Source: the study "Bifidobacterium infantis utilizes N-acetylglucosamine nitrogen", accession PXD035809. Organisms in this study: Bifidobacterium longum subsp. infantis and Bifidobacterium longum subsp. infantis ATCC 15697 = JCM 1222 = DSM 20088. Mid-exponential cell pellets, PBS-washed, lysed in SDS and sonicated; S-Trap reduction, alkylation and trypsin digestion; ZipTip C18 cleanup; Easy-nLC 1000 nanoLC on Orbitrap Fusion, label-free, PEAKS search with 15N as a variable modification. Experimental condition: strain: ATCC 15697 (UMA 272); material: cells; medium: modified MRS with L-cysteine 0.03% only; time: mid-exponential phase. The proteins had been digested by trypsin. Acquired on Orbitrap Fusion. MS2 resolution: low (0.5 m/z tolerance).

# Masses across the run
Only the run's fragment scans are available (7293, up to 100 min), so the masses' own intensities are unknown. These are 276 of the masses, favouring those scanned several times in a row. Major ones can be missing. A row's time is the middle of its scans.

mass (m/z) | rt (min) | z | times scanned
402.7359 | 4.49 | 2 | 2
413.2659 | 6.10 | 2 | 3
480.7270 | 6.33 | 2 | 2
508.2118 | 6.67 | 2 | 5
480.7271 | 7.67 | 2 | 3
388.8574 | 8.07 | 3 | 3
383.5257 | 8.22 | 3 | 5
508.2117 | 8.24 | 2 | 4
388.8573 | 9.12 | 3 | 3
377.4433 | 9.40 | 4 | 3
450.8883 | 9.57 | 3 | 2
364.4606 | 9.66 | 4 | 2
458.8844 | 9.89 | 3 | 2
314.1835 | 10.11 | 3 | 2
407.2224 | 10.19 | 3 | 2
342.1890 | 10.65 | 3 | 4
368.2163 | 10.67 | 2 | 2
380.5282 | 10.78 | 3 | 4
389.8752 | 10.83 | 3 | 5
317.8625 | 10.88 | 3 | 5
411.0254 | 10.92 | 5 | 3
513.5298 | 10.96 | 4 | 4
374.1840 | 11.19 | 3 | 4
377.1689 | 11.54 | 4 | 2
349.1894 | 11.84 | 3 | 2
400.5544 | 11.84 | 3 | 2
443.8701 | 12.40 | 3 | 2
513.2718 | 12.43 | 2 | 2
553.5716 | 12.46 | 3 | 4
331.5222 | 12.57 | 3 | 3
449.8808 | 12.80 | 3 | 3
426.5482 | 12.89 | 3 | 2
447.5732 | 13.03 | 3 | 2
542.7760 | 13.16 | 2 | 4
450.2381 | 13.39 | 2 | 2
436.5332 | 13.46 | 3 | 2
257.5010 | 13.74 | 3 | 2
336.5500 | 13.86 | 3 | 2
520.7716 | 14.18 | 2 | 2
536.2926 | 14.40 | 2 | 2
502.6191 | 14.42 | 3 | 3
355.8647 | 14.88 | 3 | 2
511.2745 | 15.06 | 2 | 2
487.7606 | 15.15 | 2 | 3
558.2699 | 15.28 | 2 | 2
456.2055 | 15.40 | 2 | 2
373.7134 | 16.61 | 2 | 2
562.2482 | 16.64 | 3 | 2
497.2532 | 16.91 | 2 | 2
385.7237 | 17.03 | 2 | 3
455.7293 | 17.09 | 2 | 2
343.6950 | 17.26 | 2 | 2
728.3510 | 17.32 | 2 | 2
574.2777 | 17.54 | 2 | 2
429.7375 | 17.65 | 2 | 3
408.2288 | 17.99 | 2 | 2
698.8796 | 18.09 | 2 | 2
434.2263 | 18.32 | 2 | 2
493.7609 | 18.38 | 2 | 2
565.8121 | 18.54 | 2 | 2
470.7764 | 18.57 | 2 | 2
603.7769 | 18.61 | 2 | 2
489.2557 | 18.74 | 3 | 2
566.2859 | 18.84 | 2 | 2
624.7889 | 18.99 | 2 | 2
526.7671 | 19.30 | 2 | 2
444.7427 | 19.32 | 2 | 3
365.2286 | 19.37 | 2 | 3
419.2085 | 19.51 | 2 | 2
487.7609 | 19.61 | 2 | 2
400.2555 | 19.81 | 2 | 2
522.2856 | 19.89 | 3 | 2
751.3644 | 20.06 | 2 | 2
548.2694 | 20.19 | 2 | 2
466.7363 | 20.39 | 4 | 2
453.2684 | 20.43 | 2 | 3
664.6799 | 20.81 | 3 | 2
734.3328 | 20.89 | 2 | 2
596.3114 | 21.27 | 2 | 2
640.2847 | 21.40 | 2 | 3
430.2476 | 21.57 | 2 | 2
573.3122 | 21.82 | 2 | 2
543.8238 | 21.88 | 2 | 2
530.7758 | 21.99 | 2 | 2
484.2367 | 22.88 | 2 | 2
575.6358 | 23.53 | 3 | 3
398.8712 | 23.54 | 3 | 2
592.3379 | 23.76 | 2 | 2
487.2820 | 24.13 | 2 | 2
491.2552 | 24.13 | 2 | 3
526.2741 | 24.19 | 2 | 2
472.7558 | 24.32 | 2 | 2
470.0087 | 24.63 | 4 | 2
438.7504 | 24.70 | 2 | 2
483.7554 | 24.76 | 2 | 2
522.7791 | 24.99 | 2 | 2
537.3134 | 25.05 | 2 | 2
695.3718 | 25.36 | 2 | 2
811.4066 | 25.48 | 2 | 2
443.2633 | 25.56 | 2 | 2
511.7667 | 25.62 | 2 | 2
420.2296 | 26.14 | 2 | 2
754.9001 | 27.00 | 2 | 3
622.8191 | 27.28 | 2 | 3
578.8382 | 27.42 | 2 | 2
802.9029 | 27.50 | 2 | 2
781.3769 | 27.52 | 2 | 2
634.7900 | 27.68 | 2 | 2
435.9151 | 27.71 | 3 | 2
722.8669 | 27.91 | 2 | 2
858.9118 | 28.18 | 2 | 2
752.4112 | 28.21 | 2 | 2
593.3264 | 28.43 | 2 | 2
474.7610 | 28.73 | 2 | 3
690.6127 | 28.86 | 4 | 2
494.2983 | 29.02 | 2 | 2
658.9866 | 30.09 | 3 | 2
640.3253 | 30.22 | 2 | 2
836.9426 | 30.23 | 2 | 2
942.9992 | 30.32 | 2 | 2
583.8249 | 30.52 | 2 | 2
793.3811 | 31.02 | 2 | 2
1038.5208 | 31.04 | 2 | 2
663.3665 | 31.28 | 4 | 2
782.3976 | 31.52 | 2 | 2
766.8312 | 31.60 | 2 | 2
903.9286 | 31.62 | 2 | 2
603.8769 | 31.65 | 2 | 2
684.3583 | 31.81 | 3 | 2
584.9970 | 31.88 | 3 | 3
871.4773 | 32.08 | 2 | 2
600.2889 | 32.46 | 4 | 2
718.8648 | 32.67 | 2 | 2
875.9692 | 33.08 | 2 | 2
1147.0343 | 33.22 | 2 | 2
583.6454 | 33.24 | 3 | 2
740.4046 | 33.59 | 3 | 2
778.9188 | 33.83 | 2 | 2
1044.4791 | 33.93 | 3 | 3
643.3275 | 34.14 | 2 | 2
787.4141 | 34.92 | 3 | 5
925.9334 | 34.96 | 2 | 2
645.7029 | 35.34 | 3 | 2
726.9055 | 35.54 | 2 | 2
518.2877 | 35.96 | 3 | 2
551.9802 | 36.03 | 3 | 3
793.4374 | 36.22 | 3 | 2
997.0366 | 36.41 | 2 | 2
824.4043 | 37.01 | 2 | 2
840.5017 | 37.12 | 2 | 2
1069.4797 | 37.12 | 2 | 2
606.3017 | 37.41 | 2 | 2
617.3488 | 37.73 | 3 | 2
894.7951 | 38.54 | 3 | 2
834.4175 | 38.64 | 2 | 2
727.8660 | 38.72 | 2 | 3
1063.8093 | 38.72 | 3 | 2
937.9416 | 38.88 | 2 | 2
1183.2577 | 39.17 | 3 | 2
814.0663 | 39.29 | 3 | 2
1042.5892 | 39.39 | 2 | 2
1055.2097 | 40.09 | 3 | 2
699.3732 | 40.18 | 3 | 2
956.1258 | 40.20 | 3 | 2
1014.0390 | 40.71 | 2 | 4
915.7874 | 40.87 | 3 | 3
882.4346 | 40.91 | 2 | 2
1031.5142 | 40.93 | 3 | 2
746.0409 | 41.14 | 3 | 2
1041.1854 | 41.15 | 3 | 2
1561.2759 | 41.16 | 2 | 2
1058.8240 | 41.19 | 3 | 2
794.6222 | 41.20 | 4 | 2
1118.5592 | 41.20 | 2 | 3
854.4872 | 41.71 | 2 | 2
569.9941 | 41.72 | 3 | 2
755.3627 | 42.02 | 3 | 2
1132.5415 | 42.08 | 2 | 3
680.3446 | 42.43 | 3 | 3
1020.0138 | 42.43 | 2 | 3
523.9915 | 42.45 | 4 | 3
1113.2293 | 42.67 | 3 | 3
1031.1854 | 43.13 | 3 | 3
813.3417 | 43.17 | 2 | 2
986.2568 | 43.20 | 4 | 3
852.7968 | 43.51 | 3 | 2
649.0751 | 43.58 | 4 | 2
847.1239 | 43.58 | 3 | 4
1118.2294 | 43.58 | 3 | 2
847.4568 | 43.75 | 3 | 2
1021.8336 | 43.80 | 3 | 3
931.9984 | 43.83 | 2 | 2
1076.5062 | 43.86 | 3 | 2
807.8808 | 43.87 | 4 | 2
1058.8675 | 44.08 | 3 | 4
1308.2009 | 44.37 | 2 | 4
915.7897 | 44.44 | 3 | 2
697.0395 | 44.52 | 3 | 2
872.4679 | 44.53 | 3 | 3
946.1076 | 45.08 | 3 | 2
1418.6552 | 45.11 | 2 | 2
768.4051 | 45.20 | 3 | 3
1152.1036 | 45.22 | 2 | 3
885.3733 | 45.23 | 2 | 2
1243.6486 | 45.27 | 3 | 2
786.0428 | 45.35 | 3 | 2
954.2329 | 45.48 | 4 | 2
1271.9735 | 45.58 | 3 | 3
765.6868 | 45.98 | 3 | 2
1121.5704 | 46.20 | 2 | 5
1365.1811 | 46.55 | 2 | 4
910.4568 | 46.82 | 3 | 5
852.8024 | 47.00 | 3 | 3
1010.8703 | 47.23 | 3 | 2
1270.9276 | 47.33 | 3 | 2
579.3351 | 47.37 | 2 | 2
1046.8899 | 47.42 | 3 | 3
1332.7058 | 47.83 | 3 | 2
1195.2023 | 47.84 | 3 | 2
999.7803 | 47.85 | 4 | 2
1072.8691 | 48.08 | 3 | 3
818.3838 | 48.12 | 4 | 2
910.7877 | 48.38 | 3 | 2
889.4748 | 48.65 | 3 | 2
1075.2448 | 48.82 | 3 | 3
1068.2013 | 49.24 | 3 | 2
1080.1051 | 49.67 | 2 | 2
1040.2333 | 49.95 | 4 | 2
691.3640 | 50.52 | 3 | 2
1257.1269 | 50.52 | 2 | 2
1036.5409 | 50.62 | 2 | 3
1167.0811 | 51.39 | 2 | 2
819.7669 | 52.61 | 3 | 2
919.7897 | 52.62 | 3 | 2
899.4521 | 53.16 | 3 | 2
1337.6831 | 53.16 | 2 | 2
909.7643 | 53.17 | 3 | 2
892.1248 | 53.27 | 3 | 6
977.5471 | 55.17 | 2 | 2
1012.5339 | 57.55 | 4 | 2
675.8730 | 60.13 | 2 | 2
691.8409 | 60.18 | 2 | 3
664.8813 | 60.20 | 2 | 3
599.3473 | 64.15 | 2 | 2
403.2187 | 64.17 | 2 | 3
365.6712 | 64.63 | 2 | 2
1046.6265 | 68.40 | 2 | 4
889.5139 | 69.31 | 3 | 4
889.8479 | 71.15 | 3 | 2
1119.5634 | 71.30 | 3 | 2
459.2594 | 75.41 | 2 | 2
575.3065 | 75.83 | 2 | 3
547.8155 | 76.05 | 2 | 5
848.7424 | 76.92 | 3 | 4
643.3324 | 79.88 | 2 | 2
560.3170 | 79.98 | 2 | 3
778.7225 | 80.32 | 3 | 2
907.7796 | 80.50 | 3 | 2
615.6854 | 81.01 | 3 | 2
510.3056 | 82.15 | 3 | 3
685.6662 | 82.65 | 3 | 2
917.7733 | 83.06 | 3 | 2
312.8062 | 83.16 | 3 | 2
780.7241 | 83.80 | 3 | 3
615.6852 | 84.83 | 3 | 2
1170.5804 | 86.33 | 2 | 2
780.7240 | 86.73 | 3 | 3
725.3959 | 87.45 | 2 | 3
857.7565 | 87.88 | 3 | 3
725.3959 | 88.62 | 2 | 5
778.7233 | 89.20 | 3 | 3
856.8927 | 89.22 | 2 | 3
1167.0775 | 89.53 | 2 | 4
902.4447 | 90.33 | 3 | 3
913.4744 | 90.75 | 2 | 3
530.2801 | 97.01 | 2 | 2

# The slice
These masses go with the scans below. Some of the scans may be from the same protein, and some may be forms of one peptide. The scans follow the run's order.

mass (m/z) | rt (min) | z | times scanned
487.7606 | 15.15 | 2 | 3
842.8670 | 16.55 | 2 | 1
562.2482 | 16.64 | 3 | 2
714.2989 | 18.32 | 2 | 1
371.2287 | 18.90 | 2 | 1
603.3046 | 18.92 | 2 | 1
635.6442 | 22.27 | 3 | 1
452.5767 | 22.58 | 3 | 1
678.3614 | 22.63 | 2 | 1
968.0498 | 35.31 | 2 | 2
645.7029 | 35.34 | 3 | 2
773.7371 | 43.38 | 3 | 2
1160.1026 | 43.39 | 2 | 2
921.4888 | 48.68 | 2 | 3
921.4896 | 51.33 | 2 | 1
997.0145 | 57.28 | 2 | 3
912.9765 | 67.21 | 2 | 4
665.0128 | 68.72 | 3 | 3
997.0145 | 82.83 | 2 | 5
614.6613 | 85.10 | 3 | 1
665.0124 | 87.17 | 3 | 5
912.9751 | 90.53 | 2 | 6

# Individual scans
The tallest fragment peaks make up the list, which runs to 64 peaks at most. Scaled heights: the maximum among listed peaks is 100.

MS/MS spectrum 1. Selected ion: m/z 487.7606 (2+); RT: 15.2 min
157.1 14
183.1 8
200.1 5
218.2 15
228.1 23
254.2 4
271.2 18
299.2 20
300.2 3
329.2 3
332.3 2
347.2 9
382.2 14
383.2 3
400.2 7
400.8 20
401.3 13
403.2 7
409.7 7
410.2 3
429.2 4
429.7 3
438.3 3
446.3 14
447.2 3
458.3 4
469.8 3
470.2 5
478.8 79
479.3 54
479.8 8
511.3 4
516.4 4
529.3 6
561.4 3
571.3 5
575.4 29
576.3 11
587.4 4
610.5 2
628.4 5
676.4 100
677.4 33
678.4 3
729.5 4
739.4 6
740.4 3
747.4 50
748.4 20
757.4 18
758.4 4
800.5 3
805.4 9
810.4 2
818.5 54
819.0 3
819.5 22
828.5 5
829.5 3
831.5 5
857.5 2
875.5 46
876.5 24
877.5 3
Ion assignments:
  218.2 y2
  347.2 y3
  446.3 y4
  575.4 y5
  676.4 y6
  747.4 y7
  818.5 y8
  875.5 y9
  438.3 y9(2+)
  157.1 b2
  228.1 b3
  299.2 b4
  400.2 b5
  529.3 b6
  628.4 b7
  757.4 b8
  828.5 b9
  329.2 y3-H2O
  400.8 y8-H2O(2+)
  857.5 y9-H2O
  382.2 b5-H2O
  511.3 b6-H2O
  610.5 b7-H2O
  739.4 b8-H2O
  810.4 b9-H2O
  271.2 a4
  478.8 p-H2O(2+)
  383.2 b5-H2O 13C
  447.2 y4 13C
  576.3 y5 13C
  677.4 y6 13C
  740.4 b8-H2O 13C
  748.4 y7 13C
  758.4 b8 13C
  829.5 b9 13C
  876.5 y9 13C
Best candidate: VGAATEVEAK [confident, 99%]

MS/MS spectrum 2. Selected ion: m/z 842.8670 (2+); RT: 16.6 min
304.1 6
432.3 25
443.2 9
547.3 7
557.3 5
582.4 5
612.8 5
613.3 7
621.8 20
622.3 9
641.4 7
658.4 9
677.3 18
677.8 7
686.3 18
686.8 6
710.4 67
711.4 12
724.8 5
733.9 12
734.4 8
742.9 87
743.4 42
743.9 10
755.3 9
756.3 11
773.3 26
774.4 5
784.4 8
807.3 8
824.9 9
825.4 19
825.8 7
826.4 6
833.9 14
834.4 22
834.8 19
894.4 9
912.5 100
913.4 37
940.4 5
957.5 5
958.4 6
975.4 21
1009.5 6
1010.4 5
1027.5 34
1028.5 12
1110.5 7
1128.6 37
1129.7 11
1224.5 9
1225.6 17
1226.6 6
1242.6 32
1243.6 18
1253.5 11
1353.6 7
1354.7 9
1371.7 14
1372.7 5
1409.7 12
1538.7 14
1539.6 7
Ion assignments:
  432.3 y3
  547.3 y4
  710.4 y5
  825.4 y6
  912.5 y7
  1027.5 y8
  1128.6 y9
  1242.6 y10
  621.8 y10(2+)
  1371.7 y11
  686.3 y11(2+)
  742.9 y12(2+)
  443.2 b4
  557.3 b5
  658.4 b6
  773.3 b7
  975.4 b9
  1253.5 b11
  1409.7 b12
  1538.7 b13
  894.4 y7-H2O
  1009.5 y8-H2O
  1224.5 y10-H2O
  1225.6 y10-NH3
  612.8 y10-H2O(2+)
  1353.6 y11-H2O
  1354.7 y11-NH3
  733.9 y12-H2O(2+)
  641.4 b6-NH3
  755.3 b7-H2O
  756.3 b7-NH3
  957.5 b9-H2O
  958.4 b9-NH3
  833.9 p-H2O(2+)
  711.4 y5 13C
  774.4 b7 13C
  913.4 y7 13C
  1028.5 y8 13C
  1129.7 y9 13C
  1226.6 y10-NH3 13C
  1243.6 y10 13C
  1372.7 y11 13C
  1539.6 b13 13C
Best candidate: AEIENTDSDYDREK [confident, 99%]

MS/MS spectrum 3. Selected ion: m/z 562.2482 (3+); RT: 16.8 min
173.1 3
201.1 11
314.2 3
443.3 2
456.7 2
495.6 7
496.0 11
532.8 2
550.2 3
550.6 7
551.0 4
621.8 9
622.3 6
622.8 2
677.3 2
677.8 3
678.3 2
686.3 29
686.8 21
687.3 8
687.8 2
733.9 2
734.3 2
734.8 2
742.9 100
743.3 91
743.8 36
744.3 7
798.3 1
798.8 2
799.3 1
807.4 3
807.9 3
The same neutral mass as scan 2, in a different charge state and at about the same time. The peaks in common include that scan's y10(2+), y11(2+) and y12(2+).
Ion assignments:
  456.7 y7(2+)
  621.8 y10(2+)
  686.3 y11(2+)
  742.9 y12(2+)
  496.0 y12(3+)
  201.1 b2
  314.2 b3
  677.3 y11-H2O(2+)
  173.1 a2
Best candidate: AEIENTDSDYDREK [probable, 90%]

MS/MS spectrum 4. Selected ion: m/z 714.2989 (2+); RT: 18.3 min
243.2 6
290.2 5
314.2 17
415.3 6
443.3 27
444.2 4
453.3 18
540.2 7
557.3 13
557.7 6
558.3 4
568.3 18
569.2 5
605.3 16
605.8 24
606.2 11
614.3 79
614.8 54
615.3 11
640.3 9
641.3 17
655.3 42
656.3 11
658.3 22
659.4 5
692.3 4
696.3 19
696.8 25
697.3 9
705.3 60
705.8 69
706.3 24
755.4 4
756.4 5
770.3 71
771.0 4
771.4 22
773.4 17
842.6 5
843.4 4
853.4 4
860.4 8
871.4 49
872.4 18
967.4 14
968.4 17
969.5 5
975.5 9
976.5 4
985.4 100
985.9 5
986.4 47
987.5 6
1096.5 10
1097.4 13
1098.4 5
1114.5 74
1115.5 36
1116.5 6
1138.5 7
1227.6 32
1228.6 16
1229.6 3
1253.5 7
Relative to scan 2, the neutral mass is about 257.14 Da lighter. The peaks in common include scan 2's b4, b5, b6, b7, b9 and b11. Shifted by that mass: that scan's y4 to 290.2 (y2 here), y5 to 453.3 (y3 here), y6 to 568.3 (y4 here), y7 to 655.3 (y5 here), y8 to 770.3 (y6 here).
Ion assignments:
  290.2 y2
  453.3 y3
  568.3 y4
  655.3 y5
  770.3 y6
  871.4 y7
  985.4 y8
  1114.5 y9
  557.7 y9(2+)
  1227.6 y10
  614.3 y10(2+)
  314.2 b3
  443.3 b4
  557.3 b5
  658.3 b6
  773.4 b7
  860.4 b8
  975.5 b9
  1138.5 b10
  1253.5 b11
  853.4 y7-H2O
  967.4 y8-H2O
  968.4 y8-NH3
  1096.5 y9-H2O
  1097.4 y9-NH3
  605.3 y10-H2O(2+)
  540.2 b5-NH3
  640.3 b6-H2O
  641.3 b6-NH3
  755.4 b7-H2O
  756.4 b7-NH3
  415.3 a4
  705.3 p-H2O(2+)
  444.2 b4 13C
  569.2 y4 13C
  656.3 y5 13C
  659.4 b6 13C
  872.4 y7 13C
  969.5 y8-NH3 13C
  976.5 b9 13C
  1098.4 y9-NH3 13C
  1115.5 y9 13C
  1228.6 y10 13C
Best candidate: AEIENTDSDYDR [confident, 99%]

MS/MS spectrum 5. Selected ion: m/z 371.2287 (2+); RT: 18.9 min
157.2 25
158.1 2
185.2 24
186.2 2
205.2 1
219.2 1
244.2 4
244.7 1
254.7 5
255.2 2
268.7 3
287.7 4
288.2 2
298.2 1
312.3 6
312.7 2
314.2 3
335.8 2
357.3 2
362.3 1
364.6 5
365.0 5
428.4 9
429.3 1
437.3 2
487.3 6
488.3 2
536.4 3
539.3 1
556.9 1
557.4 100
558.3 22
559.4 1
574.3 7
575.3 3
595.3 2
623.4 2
Ion assignments:
  428.4 y4
  557.4 y5
  185.2 b2
  314.2 b3
  157.2 a2
  429.3 y4 13C
  558.3 y5 13C
Best candidate: AIEAPIK [confident, 98%]

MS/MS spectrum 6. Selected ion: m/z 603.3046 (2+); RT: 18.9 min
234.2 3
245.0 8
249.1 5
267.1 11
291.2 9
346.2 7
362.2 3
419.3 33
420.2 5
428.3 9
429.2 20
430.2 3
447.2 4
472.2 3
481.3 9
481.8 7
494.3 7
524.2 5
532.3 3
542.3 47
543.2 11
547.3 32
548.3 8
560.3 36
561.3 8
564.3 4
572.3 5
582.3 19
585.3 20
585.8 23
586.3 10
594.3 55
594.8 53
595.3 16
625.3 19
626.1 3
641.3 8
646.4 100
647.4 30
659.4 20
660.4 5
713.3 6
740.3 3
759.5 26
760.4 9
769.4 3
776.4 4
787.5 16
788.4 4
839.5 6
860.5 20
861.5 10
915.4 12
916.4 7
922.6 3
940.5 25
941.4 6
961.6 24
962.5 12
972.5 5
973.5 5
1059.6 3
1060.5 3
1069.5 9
Ion assignments:
  234.2 y2
  291.2 y3
  362.2 y4
  419.3 y5
  547.3 y6
  646.4 y7
  759.5 y8
  860.5 y9
  961.6 y10
  481.3 y10(2+)
  245.0 b2
  346.2 b3
  447.2 b4
  560.3 b5
  659.4 b6
  787.5 b7
  915.4 b9
  972.5 b10
  1059.6 b11
  429.2 b4-H2O
  542.3 b5-H2O
  641.3 b6-H2O
  769.4 b7-H2O
  532.3 a5
  594.3 p-H2O(2+)
  420.2 y5 13C
  543.2 b5-H2O 13C
  548.3 y6 13C
  561.3 b5 13C
  647.4 y7 13C
  660.4 b6 13C
  760.4 y8 13C
  788.4 b7 13C
  861.5 y9 13C
  916.4 b9 13C
  962.5 y10 13C
Best candidate: DETTIVQGAGSK [confident, 99%]

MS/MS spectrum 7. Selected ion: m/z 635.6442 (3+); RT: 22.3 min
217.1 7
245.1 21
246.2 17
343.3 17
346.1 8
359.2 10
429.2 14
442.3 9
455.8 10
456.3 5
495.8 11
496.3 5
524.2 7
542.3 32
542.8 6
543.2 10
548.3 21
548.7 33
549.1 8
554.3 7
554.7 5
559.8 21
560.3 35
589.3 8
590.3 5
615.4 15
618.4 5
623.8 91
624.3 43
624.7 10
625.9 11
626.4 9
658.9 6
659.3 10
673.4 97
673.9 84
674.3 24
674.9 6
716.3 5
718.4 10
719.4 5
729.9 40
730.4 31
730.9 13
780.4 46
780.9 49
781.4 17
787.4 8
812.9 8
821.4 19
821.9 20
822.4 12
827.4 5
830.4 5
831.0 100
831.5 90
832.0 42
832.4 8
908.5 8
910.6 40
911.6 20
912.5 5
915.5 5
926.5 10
Relative to scan 6, this peptide measures about 699.32 Da heavier. The peaks in common include scan 6's b2, b3, b5, b6 and b7.
Ion assignments:
  589.3 y5
  718.4 y6
  495.8 y9(2+)
  559.8 y11(2+)
  623.8 y12(2+)
  673.4 y13(2+)
  729.9 y14(2+)
  780.4 y15(2+)
  245.1 b2
  346.1 b3
  560.3 b5
  659.3 b6
  787.4 b7
  658.9 b13(2+)
  716.3 b14(2+)
  830.4 b16(2+)
  343.3 y3-H2O
  456.3 y4-H2O
  429.2 b4-H2O
  542.3 b5-H2O
  827.4 b8-NH3
  821.4 b16-H2O(2+)
  217.1 a2
  719.4 y6 13C
Best candidate: DETTIVQGAGSKEDIDAR [confident, 99%]

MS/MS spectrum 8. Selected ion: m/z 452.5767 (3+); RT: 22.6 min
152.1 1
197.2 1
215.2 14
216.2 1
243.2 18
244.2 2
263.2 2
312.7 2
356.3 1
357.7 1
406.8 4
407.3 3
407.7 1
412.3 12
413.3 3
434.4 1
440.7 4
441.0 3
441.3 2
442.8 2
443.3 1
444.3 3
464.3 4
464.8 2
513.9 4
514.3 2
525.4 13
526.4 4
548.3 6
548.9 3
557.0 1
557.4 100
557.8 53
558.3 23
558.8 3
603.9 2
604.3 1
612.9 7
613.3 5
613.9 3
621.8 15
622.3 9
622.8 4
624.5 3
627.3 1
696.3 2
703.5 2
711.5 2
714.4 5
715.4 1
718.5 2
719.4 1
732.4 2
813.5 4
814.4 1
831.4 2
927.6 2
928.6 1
Ion assignments:
  412.3 y4
  525.4 y5
  263.2 y5(2+)
  624.5 y6
  406.8 y8(2+)
  927.6 y9
  513.9 y10(2+)
  557.4 y11(2+)
  621.8 y12(2+)
  243.2 b2
  714.4 b7-H2O
  813.5 b8-H2O
  215.2 a2
  413.3 y4 13C
  526.4 y5 13C
  715.4 b7-H2O 13C
  814.4 b8-H2O 13C
  928.6 y9 13C
Best candidate: LESVDTSVLGHAK [confident, 99%]

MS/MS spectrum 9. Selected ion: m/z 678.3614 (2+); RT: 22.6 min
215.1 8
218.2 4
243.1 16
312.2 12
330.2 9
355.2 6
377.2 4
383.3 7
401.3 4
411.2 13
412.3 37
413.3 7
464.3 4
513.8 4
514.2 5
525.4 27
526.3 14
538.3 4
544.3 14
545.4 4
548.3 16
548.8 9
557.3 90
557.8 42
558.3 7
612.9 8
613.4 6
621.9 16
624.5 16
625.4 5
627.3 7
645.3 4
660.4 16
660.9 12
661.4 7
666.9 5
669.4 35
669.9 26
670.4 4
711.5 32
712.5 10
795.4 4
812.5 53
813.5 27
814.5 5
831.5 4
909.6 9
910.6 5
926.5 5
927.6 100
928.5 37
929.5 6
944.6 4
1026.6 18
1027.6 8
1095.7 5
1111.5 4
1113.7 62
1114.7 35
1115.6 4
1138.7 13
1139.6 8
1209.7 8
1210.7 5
Same neutral mass as scan 8, in a different charge state and at about the same time. Shared peaks include that scan's b2, y4, y5, y6, y9, y10(2+), y11(2+) and y12(2+).
Ion assignments:
  218.2 y2
  355.2 y3
  412.3 y4
  525.4 y5
  624.5 y6
  711.5 y7
  812.5 y8
  927.6 y9
  464.3 y9(2+)
  1026.6 y10
  513.8 y10(2+)
  1113.7 y11
  557.3 y11(2+)
  621.9 y12(2+)
  243.1 b2
  330.2 b3
  544.3 b5
  645.3 b6
  831.5 b8
  944.6 b9
  1138.7 b11
  1209.7 b12
  795.4 y8-NH3
  909.6 y9-H2O
  1095.7 y11-H2O
  612.9 y12-H2O(2+)
  312.2 b3-H2O
  411.2 b4-H2O
  627.3 b6-H2O
  926.5 b9-H2O
  215.1 a2
  401.3 a4
  669.4 p-H2O(2+)
  413.3 y4 13C
  545.4 b5 13C
  625.4 y6 13C
  712.5 y7 13C
  928.5 y9 13C
  1027.6 y10 13C
  1114.7 y11 13C
  1139.6 b11 13C
  1210.7 b12 13C
Best candidate: LESVDTSVLGHAK [confident, 99%]

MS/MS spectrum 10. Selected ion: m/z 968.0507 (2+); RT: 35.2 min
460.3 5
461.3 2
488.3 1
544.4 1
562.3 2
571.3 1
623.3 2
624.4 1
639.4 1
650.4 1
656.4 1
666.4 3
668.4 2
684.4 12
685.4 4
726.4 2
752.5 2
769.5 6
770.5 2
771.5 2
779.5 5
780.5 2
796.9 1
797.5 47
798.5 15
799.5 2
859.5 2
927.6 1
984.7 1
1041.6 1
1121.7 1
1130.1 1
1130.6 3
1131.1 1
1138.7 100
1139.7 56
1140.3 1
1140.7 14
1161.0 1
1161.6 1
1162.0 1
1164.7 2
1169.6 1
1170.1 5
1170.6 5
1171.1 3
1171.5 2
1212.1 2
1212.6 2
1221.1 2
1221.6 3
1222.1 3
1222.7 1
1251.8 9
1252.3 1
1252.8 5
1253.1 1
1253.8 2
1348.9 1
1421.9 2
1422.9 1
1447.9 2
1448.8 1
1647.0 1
Ion assignments:
  771.5 y8
  1138.7 y13
  1251.8 y14
  1421.9 y16
  684.4 b7
  797.5 b8
  1164.7 b13
  1447.9 b16
  1647.0 b18
  666.4 b7-H2O
  779.5 b8-H2O
  769.5 a8
  685.4 b7 13C
  798.5 b8 13C
  1139.7 y13 13C
  1422.9 y16 13C
  1448.8 b16 13C
Best candidate: AAIEEGLLPGGGVALVQAAAK [confident, 99%]

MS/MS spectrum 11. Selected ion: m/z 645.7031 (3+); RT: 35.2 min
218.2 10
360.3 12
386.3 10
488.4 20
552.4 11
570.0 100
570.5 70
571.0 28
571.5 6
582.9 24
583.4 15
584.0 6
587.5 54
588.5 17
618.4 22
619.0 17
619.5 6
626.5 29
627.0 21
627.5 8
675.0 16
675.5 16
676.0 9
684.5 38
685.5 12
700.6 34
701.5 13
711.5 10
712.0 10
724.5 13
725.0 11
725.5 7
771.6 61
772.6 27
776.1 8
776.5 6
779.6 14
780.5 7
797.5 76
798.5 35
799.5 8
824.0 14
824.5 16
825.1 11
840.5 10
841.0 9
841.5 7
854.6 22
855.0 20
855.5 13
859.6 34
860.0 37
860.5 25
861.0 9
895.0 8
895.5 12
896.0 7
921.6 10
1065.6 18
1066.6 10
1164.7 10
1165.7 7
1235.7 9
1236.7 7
Same neutral mass as scan 10, in a different charge state and at about the same time. Recurring here: scan 10's b7, b8, b13 and y8.
Ion assignments:
  218.2 y2
  360.3 y4
  488.4 y5
  587.5 y6
  700.6 y7
  771.6 y8
  386.3 y8(2+)
  570.0 y13(2+)
  626.5 y14(2+)
  711.5 y16(2+)
  776.1 y17(2+)
  840.5 y18(2+)
  684.5 b7
  797.5 b8
  1065.6 b12
  1164.7 b13
  582.9 b13(2+)
  1235.7 b14
  618.4 b14(2+)
  675.0 b15(2+)
  724.5 b16(2+)
  824.0 b18(2+)
  859.6 b19(2+)
  895.0 b20(2+)
  779.6 b8-H2O or b17-H2O(2+)
  588.5 y6 13C
  685.5 b7 13C
  701.5 y7 13C
  772.6 y8 13C
  798.5 b8 13C
  1066.6 b12 13C
  1165.7 b13 13C
  1236.7 b14 13C
Best candidate: AAIEEGLLPGGGVALVQAAAK [confident, 99%]

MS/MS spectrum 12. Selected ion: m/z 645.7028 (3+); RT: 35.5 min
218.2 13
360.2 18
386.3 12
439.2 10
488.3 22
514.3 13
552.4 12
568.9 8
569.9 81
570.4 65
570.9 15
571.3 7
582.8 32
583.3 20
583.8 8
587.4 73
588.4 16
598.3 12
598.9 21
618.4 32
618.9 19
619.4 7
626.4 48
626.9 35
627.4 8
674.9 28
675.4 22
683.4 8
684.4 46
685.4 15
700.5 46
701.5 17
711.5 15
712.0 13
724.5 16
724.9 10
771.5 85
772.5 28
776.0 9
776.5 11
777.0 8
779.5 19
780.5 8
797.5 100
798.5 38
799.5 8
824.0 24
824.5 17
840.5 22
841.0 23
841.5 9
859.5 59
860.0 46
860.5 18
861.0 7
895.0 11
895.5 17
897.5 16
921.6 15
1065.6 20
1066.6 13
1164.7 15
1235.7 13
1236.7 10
The same neutral mass as scan 10, in a different charge state and at about the same time. The peaks in common include scan 10's b7, b8, b13 and y8.
Ion assignments:
  218.2 y2
  360.2 y4
  488.3 y5
  587.4 y6
  700.5 y7
  771.5 y8
  386.3 y8(2+)
  569.9 y13(2+)
  626.4 y14(2+)
  711.5 y16(2+)
  776.0 y17(2+)
  841.0 y18(2+)
  897.5 y19(2+)
  514.3 b5
  571.3 b6
  684.4 b7
  797.5 b8
  1065.6 b12
  1164.7 b13
  582.8 b13(2+)
  1235.7 b14
  618.4 b14(2+)
  674.9 b15(2+)
  724.5 b16(2+)
  824.0 b18(2+)
  859.5 b19(2+)
  895.0 b20(2+)
  779.5 b8-H2O or b17-H2O(2+)
  588.4 y6 13C
  685.4 b7 13C
  701.5 y7 13C
  772.5 y8 13C
  798.5 b8 13C
  1066.6 b12 13C
  1236.7 b14 13C
Best candidate: AAIEEGLLPGGGVALVQAAAK [confident, 99%]

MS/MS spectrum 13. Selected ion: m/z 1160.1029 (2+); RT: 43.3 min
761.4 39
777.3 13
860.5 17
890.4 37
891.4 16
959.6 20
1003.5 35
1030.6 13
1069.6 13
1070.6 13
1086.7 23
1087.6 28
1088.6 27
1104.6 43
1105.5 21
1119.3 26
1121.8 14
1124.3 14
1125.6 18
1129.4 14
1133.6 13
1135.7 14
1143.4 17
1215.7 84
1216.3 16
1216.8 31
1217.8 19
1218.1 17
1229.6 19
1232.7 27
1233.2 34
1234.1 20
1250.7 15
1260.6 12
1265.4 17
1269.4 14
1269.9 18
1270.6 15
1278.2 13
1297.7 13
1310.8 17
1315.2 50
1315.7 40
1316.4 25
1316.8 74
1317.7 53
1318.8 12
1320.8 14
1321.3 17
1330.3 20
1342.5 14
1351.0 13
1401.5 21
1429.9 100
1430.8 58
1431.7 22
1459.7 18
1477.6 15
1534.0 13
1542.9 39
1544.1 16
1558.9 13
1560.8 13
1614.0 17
Ion assignments:
  761.4 y7
  860.5 y8
  959.6 y9
  1087.6 y10
  1215.7 y12
  1316.8 y13
  1429.9 y14
  1542.9 y15
  1614.0 y16
  777.3 b7
  890.4 b8
  1003.5 b9
  1104.6 b10
  1232.7 b12
  1459.7 b14
  1558.9 b15
  1069.6 y10-H2O
  1133.6 a11
  891.4 b8 13C
  1105.5 b10 13C
  1317.7 y13 13C
  1430.8 y14 13C
Best candidate: AM(+15.99)LQDMAILTGAQVVSDELGLK [possible, 50%]; AMLQDM(+15.99)AILTGAQVVSDELGLK [possible, 40%]
The fragments leave the site open.

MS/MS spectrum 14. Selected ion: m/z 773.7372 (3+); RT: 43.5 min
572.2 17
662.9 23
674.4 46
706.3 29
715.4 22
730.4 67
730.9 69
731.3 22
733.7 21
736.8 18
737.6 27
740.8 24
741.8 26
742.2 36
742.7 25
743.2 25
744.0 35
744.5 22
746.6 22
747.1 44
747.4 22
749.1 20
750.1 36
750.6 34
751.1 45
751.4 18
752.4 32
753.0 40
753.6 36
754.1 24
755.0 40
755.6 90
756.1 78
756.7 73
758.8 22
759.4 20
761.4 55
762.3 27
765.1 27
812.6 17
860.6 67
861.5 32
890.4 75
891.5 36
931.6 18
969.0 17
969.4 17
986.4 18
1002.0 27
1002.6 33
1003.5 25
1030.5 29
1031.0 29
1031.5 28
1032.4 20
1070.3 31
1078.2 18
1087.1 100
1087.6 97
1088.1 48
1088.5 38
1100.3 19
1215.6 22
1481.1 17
Ion assignments:
  674.4 y6
  761.4 y7
  860.6 y8
  1087.6 y10
  1215.6 y12
  715.4 y14(2+)
  1002.6 y19(2+)
  706.3 b6
  890.4 b8
  730.4 b14(2+)
  1002.0 b19(2+)
  1030.5 b20(2+)
  1087.1 b21(2+)
  759.4 b7-H2O
  986.4 b9-NH3
  1078.2 b21-H2O(2+)
  762.3 y7 13C
  861.5 y8 13C
  891.5 b8 13C
Best candidate: AMLQDM(+15.99)AILTGAQVVSDELGLK [likely, 65%]; AM(+15.99)LQDMAILTGAQVVSDELGLK [unlikely, 25%]
The fragments leave the site open.

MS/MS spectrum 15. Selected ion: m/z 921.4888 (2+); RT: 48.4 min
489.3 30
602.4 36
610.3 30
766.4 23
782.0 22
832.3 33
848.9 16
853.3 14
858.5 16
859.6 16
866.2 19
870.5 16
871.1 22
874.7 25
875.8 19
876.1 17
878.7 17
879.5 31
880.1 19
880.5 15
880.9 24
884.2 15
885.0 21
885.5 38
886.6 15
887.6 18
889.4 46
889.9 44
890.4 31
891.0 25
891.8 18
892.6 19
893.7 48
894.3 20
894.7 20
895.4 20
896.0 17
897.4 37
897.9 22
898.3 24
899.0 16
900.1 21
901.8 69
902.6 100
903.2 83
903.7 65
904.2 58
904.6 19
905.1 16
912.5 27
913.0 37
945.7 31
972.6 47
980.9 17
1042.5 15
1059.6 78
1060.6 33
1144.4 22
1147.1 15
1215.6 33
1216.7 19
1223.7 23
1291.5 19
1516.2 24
Ion assignments:
  489.3 y4
  602.4 y5
  972.6 y9
  1059.6 y10
  1215.6 y12
  870.5 b9
  1042.5 b11
  610.3 b6-NH3
  766.4 b8-NH3
  1223.7 b13-NH3
  912.5 p-H2O(2+)
  1060.6 y10 13C
  1216.7 y12 13C
Best candidate: QIAENAGVSGDVVINTVR [probable, 90%]

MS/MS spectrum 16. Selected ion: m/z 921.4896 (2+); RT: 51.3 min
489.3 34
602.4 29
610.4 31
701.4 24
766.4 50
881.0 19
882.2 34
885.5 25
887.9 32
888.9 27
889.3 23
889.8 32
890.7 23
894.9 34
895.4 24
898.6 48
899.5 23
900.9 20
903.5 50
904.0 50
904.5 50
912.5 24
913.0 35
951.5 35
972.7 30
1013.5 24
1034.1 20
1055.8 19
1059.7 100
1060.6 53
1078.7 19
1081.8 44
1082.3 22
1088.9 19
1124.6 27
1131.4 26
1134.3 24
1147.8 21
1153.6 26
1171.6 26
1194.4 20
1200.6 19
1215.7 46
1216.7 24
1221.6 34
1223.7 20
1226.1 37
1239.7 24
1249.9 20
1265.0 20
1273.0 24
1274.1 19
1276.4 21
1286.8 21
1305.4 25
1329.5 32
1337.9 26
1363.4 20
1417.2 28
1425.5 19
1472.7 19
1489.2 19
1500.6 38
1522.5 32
Same precursor as scan 15, but 3 min later. Shared peaks include that scan's y4, y5, y9, y10 and y12.
Ion assignments:
  489.3 y4
  602.4 y5
  701.4 y6
  972.7 y9
  1059.7 y10
  1215.7 y12
  1286.8 y13
  898.6 y8-NH3
  610.4 b6-NH3
  766.4 b8-NH3
  1124.6 b12-NH3
  1223.7 b13-NH3
  912.5 p-H2O(2+)
  899.5 y8-NH3 13C
  1060.6 y10 13C
  1216.7 y12 13C
Best candidate: QIAENAGVSGDVVINTVR [probable, 90%]

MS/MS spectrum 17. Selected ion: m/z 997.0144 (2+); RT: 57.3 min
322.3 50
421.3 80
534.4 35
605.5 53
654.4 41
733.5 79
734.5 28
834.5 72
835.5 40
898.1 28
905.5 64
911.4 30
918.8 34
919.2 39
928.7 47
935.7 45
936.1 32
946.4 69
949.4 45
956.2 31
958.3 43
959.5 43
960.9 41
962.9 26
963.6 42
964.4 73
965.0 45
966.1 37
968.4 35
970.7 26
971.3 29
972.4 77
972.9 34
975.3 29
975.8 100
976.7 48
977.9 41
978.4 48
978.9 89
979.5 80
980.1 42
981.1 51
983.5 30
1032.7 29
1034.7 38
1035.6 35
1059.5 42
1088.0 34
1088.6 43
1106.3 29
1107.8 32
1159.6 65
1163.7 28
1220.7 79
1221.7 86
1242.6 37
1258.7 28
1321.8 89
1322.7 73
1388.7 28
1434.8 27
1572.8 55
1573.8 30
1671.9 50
Ion assignments:
  322.3 y2
  421.3 y3
  534.4 y4
  605.5 y5
  733.5 y7
  834.5 y8
  905.5 y9
  1034.7 y10
  1163.7 y11
  1220.7 y12
  1321.8 y13
  1434.8 y14
  1088.6 b11
  1159.6 b12
  1388.7 b15
  1572.8 b17
  1671.9 b18
  654.4 b7-H2O
  734.5 y7 13C
  835.5 y8 13C
  1322.7 y13 13C
  1573.8 b17 13C
Best candidate: AEAVTSLTGEEATGAAIVFR [confident, 99%]

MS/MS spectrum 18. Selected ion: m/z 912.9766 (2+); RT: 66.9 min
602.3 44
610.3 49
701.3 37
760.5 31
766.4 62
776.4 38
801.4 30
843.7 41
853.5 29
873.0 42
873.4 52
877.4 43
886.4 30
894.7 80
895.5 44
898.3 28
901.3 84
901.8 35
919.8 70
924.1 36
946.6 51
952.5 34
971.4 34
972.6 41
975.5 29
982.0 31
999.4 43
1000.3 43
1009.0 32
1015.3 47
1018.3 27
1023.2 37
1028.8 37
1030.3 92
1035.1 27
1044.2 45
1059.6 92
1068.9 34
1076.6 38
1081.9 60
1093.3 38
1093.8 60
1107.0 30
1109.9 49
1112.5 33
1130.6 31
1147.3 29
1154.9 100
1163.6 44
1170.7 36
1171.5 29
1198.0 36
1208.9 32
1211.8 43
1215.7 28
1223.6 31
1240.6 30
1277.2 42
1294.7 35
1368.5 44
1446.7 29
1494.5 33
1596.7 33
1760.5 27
Relative to scan 15, this peptide measures about 17.02 Da lighter. Recurring here: scan 15's y5, y9, y10 and y12. Shifted by that mass: that scan's b9 to 853.5.
Ion assignments:
  602.3 y5
  701.3 y6
  972.6 y9
  1059.6 y10
  1215.7 y12
  801.4 y16(2+)
  610.3 b6
  766.4 b8
  853.5 b9
  1223.6 b13
  898.3 y8-NH3
Best candidate: (-17.03)-QIAENAGVSGDVVINTVR [probable, 90%]

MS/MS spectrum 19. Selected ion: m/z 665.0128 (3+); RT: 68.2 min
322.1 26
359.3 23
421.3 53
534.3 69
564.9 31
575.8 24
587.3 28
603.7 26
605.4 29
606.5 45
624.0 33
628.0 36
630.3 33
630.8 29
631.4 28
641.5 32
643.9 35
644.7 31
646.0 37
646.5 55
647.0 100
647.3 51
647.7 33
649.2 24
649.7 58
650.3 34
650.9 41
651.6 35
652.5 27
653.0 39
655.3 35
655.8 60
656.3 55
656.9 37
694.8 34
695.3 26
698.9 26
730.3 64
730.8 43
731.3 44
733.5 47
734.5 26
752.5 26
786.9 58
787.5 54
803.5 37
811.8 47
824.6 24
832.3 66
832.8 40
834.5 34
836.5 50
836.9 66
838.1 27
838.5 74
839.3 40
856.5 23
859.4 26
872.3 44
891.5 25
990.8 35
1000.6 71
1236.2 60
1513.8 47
The same neutral mass as scan 17, in a different charge state, but 11 min later. Shared peaks include scan 17's y2, y3, y4, y5, y7 and y8.
Ion assignments:
  322.1 y2
  421.3 y3
  534.3 y4
  605.4 y5
  733.5 y7
  834.5 y8
  811.8 y16(2+)
  630.8 b13(2+)
  694.8 b15(2+)
  730.3 b16(2+)
  786.9 b17(2+)
  836.5 b18(2+)
  587.3 y5-H2O
  752.5 y15-H2O(2+)
  734.5 y7 13C
Best candidate: AEAVTSLTGEEATGAAIVFR [probable, 90%]

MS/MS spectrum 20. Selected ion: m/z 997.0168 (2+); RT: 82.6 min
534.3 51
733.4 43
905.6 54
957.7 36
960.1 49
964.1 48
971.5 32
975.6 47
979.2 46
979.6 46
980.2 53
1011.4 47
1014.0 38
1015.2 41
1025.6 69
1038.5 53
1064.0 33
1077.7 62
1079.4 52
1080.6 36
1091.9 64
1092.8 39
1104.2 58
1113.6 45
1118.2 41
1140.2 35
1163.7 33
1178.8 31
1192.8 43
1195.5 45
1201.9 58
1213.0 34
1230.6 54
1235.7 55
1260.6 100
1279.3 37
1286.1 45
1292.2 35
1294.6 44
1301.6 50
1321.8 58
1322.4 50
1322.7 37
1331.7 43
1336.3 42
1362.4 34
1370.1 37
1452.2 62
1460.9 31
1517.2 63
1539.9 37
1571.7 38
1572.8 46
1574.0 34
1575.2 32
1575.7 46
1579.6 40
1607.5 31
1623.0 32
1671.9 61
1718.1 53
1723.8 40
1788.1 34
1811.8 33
Same precursor as scan 17, but 25 min later. Shared peaks include that scan's b17, b18, y4, y7, y9, y11 and y13.
Ion assignments:
  534.3 y4
  733.4 y7
  905.6 y9
  1163.7 y11
  1321.8 y13
  1623.0 y16
  1260.6 b13
  1572.8 b17
  1671.9 b18
  1574.0 b17 13C
Best candidate: AEAVTSLTGEEATGAAIVFR [probable, 90%]

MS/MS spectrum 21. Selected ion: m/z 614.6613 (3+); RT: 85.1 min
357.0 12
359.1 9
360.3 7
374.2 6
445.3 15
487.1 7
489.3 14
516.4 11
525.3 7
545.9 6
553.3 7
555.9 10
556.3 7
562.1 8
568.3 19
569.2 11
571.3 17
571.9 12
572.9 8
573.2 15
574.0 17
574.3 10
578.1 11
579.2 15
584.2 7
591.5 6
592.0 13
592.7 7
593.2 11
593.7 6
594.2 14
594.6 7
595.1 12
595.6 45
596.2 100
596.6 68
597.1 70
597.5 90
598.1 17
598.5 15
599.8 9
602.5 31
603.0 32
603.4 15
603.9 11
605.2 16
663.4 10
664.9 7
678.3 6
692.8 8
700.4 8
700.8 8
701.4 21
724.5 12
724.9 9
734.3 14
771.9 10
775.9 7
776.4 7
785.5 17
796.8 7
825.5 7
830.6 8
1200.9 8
The same neutral mass as scan 16, at another charge, but 34 min later. The peaks in common include that scan's y4, y5 and y6.
Ion assignments:
  489.3 y4
  602.5 y5
  701.4 y6
  487.1 y9(2+)
  700.8 y14(2+)
  556.3 b5
  734.3 b15(2+)
  775.9 b16-H2O(2+)
  825.5 b17-H2O(2+)
Best candidate: QIAENAGVSGDVVINTVR [probable, 90%]

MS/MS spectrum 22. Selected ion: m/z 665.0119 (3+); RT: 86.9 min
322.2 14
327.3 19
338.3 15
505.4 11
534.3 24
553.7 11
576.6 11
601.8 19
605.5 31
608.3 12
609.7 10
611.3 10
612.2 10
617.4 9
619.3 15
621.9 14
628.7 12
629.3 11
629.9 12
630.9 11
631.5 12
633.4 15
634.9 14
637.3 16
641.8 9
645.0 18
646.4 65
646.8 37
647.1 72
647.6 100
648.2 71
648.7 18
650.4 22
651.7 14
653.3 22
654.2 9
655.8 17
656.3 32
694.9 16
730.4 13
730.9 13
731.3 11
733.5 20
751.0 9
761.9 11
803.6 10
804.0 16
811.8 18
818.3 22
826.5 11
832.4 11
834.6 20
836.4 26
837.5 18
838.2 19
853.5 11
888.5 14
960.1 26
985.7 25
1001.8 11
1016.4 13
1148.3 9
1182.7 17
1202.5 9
Same neutral mass as scan 17, at another charge, but 30 min later. Recurring here: scan 17's y2, y4, y5, y7 and y8.
Ion assignments:
  322.2 y2
  534.3 y4
  605.5 y5
  733.5 y7
  834.6 y8
  611.3 y12(2+)
  694.9 b15(2+)
  730.4 b16(2+)
  836.4 b18(2+)
Best candidate: AEAVTSLTGEEATGAAIVFR [probable, 90%]

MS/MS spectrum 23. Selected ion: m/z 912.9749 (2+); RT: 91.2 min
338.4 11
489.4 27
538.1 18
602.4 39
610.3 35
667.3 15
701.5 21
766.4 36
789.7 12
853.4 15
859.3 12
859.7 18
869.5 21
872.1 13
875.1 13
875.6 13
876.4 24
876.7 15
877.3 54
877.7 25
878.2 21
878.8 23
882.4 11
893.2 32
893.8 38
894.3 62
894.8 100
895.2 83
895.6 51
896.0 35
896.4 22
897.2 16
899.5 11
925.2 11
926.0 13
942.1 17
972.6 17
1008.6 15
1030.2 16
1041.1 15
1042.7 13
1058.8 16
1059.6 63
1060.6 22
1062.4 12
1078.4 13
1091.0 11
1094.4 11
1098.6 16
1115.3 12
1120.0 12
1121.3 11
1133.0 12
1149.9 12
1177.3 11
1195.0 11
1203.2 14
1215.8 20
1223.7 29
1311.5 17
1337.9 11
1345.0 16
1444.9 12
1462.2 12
The same precursor as scan 18, but 24 min later. Recurring here: scan 18's b8, b9, b13, y5, y6, y9, y10 and y12.
Ion assignments:
  489.4 y4
  602.4 y5
  701.5 y6
  972.6 y9
  1059.6 y10
  1215.8 y12
  610.3 b6
  667.3 b7
  766.4 b8
  853.4 b9
  1223.7 b13
  1008.6 b11-NH3
  1060.6 y10 13C
Best candidate: (-17.03)-QIAENAGVSGDVVINTVR [probable, 90%]

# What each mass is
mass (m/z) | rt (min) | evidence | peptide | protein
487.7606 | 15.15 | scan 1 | VGAATEVEAK | groEL
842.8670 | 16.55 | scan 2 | AEIENTDSDYDREK | groEL
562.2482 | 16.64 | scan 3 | AEIENTDSDYDREK | groEL
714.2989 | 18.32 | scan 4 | AEIENTDSDYDR | groEL
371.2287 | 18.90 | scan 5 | AIEAPIK | groEL
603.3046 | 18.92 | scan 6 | DETTIVQGAGSK | groEL
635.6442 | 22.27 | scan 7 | DETTIVQGAGSKEDIDAR | groEL
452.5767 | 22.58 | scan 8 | LESVDTSVLGHAK | groEL
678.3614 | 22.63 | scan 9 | LESVDTSVLGHAK | groEL
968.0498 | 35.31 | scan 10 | AAIEEGLLPGGGVALVQAAAK | groEL
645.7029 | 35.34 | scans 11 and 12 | AAIEEGLLPGGGVALVQAAAK | groEL
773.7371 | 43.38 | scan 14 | AMLQDM(+15.99)AILTGAQVVSDELGLK (site uncertain) | groEL
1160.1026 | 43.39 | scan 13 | AM(+15.99)LQDMAILTGAQVVSDELGLK (site uncertain) | groEL
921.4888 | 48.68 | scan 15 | QIAENAGVSGDVVINTVR | groEL
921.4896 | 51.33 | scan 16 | QIAENAGVSGDVVINTVR | groEL
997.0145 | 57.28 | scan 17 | AEAVTSLTGEEATGAAIVFR | groEL
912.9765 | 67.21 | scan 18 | (-17.03)-QIAENAGVSGDVVINTVR | groEL
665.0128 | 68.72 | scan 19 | AEAVTSLTGEEATGAAIVFR | groEL
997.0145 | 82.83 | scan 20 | AEAVTSLTGEEATGAAIVFR | groEL
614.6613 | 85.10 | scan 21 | QIAENAGVSGDVVINTVR | groEL
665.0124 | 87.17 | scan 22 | AEAVTSLTGEEATGAAIVFR | groEL
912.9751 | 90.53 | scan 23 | (-17.03)-QIAENAGVSGDVVINTVR | groEL

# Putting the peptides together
- Scans 1, 2, 3, 4, 5, 6, 7, 8, 9, 10, 11, 12, 13, 14, 15, 16, 17, 18, 19, 20, 21, 22 and 23: 11 peptides of Chaperonin GroEL (groEL, B7GPR8). These scans cover residues 285-319, 326-343, 349-362, 379-388, 403-423 and 427-471 of its 541 residues.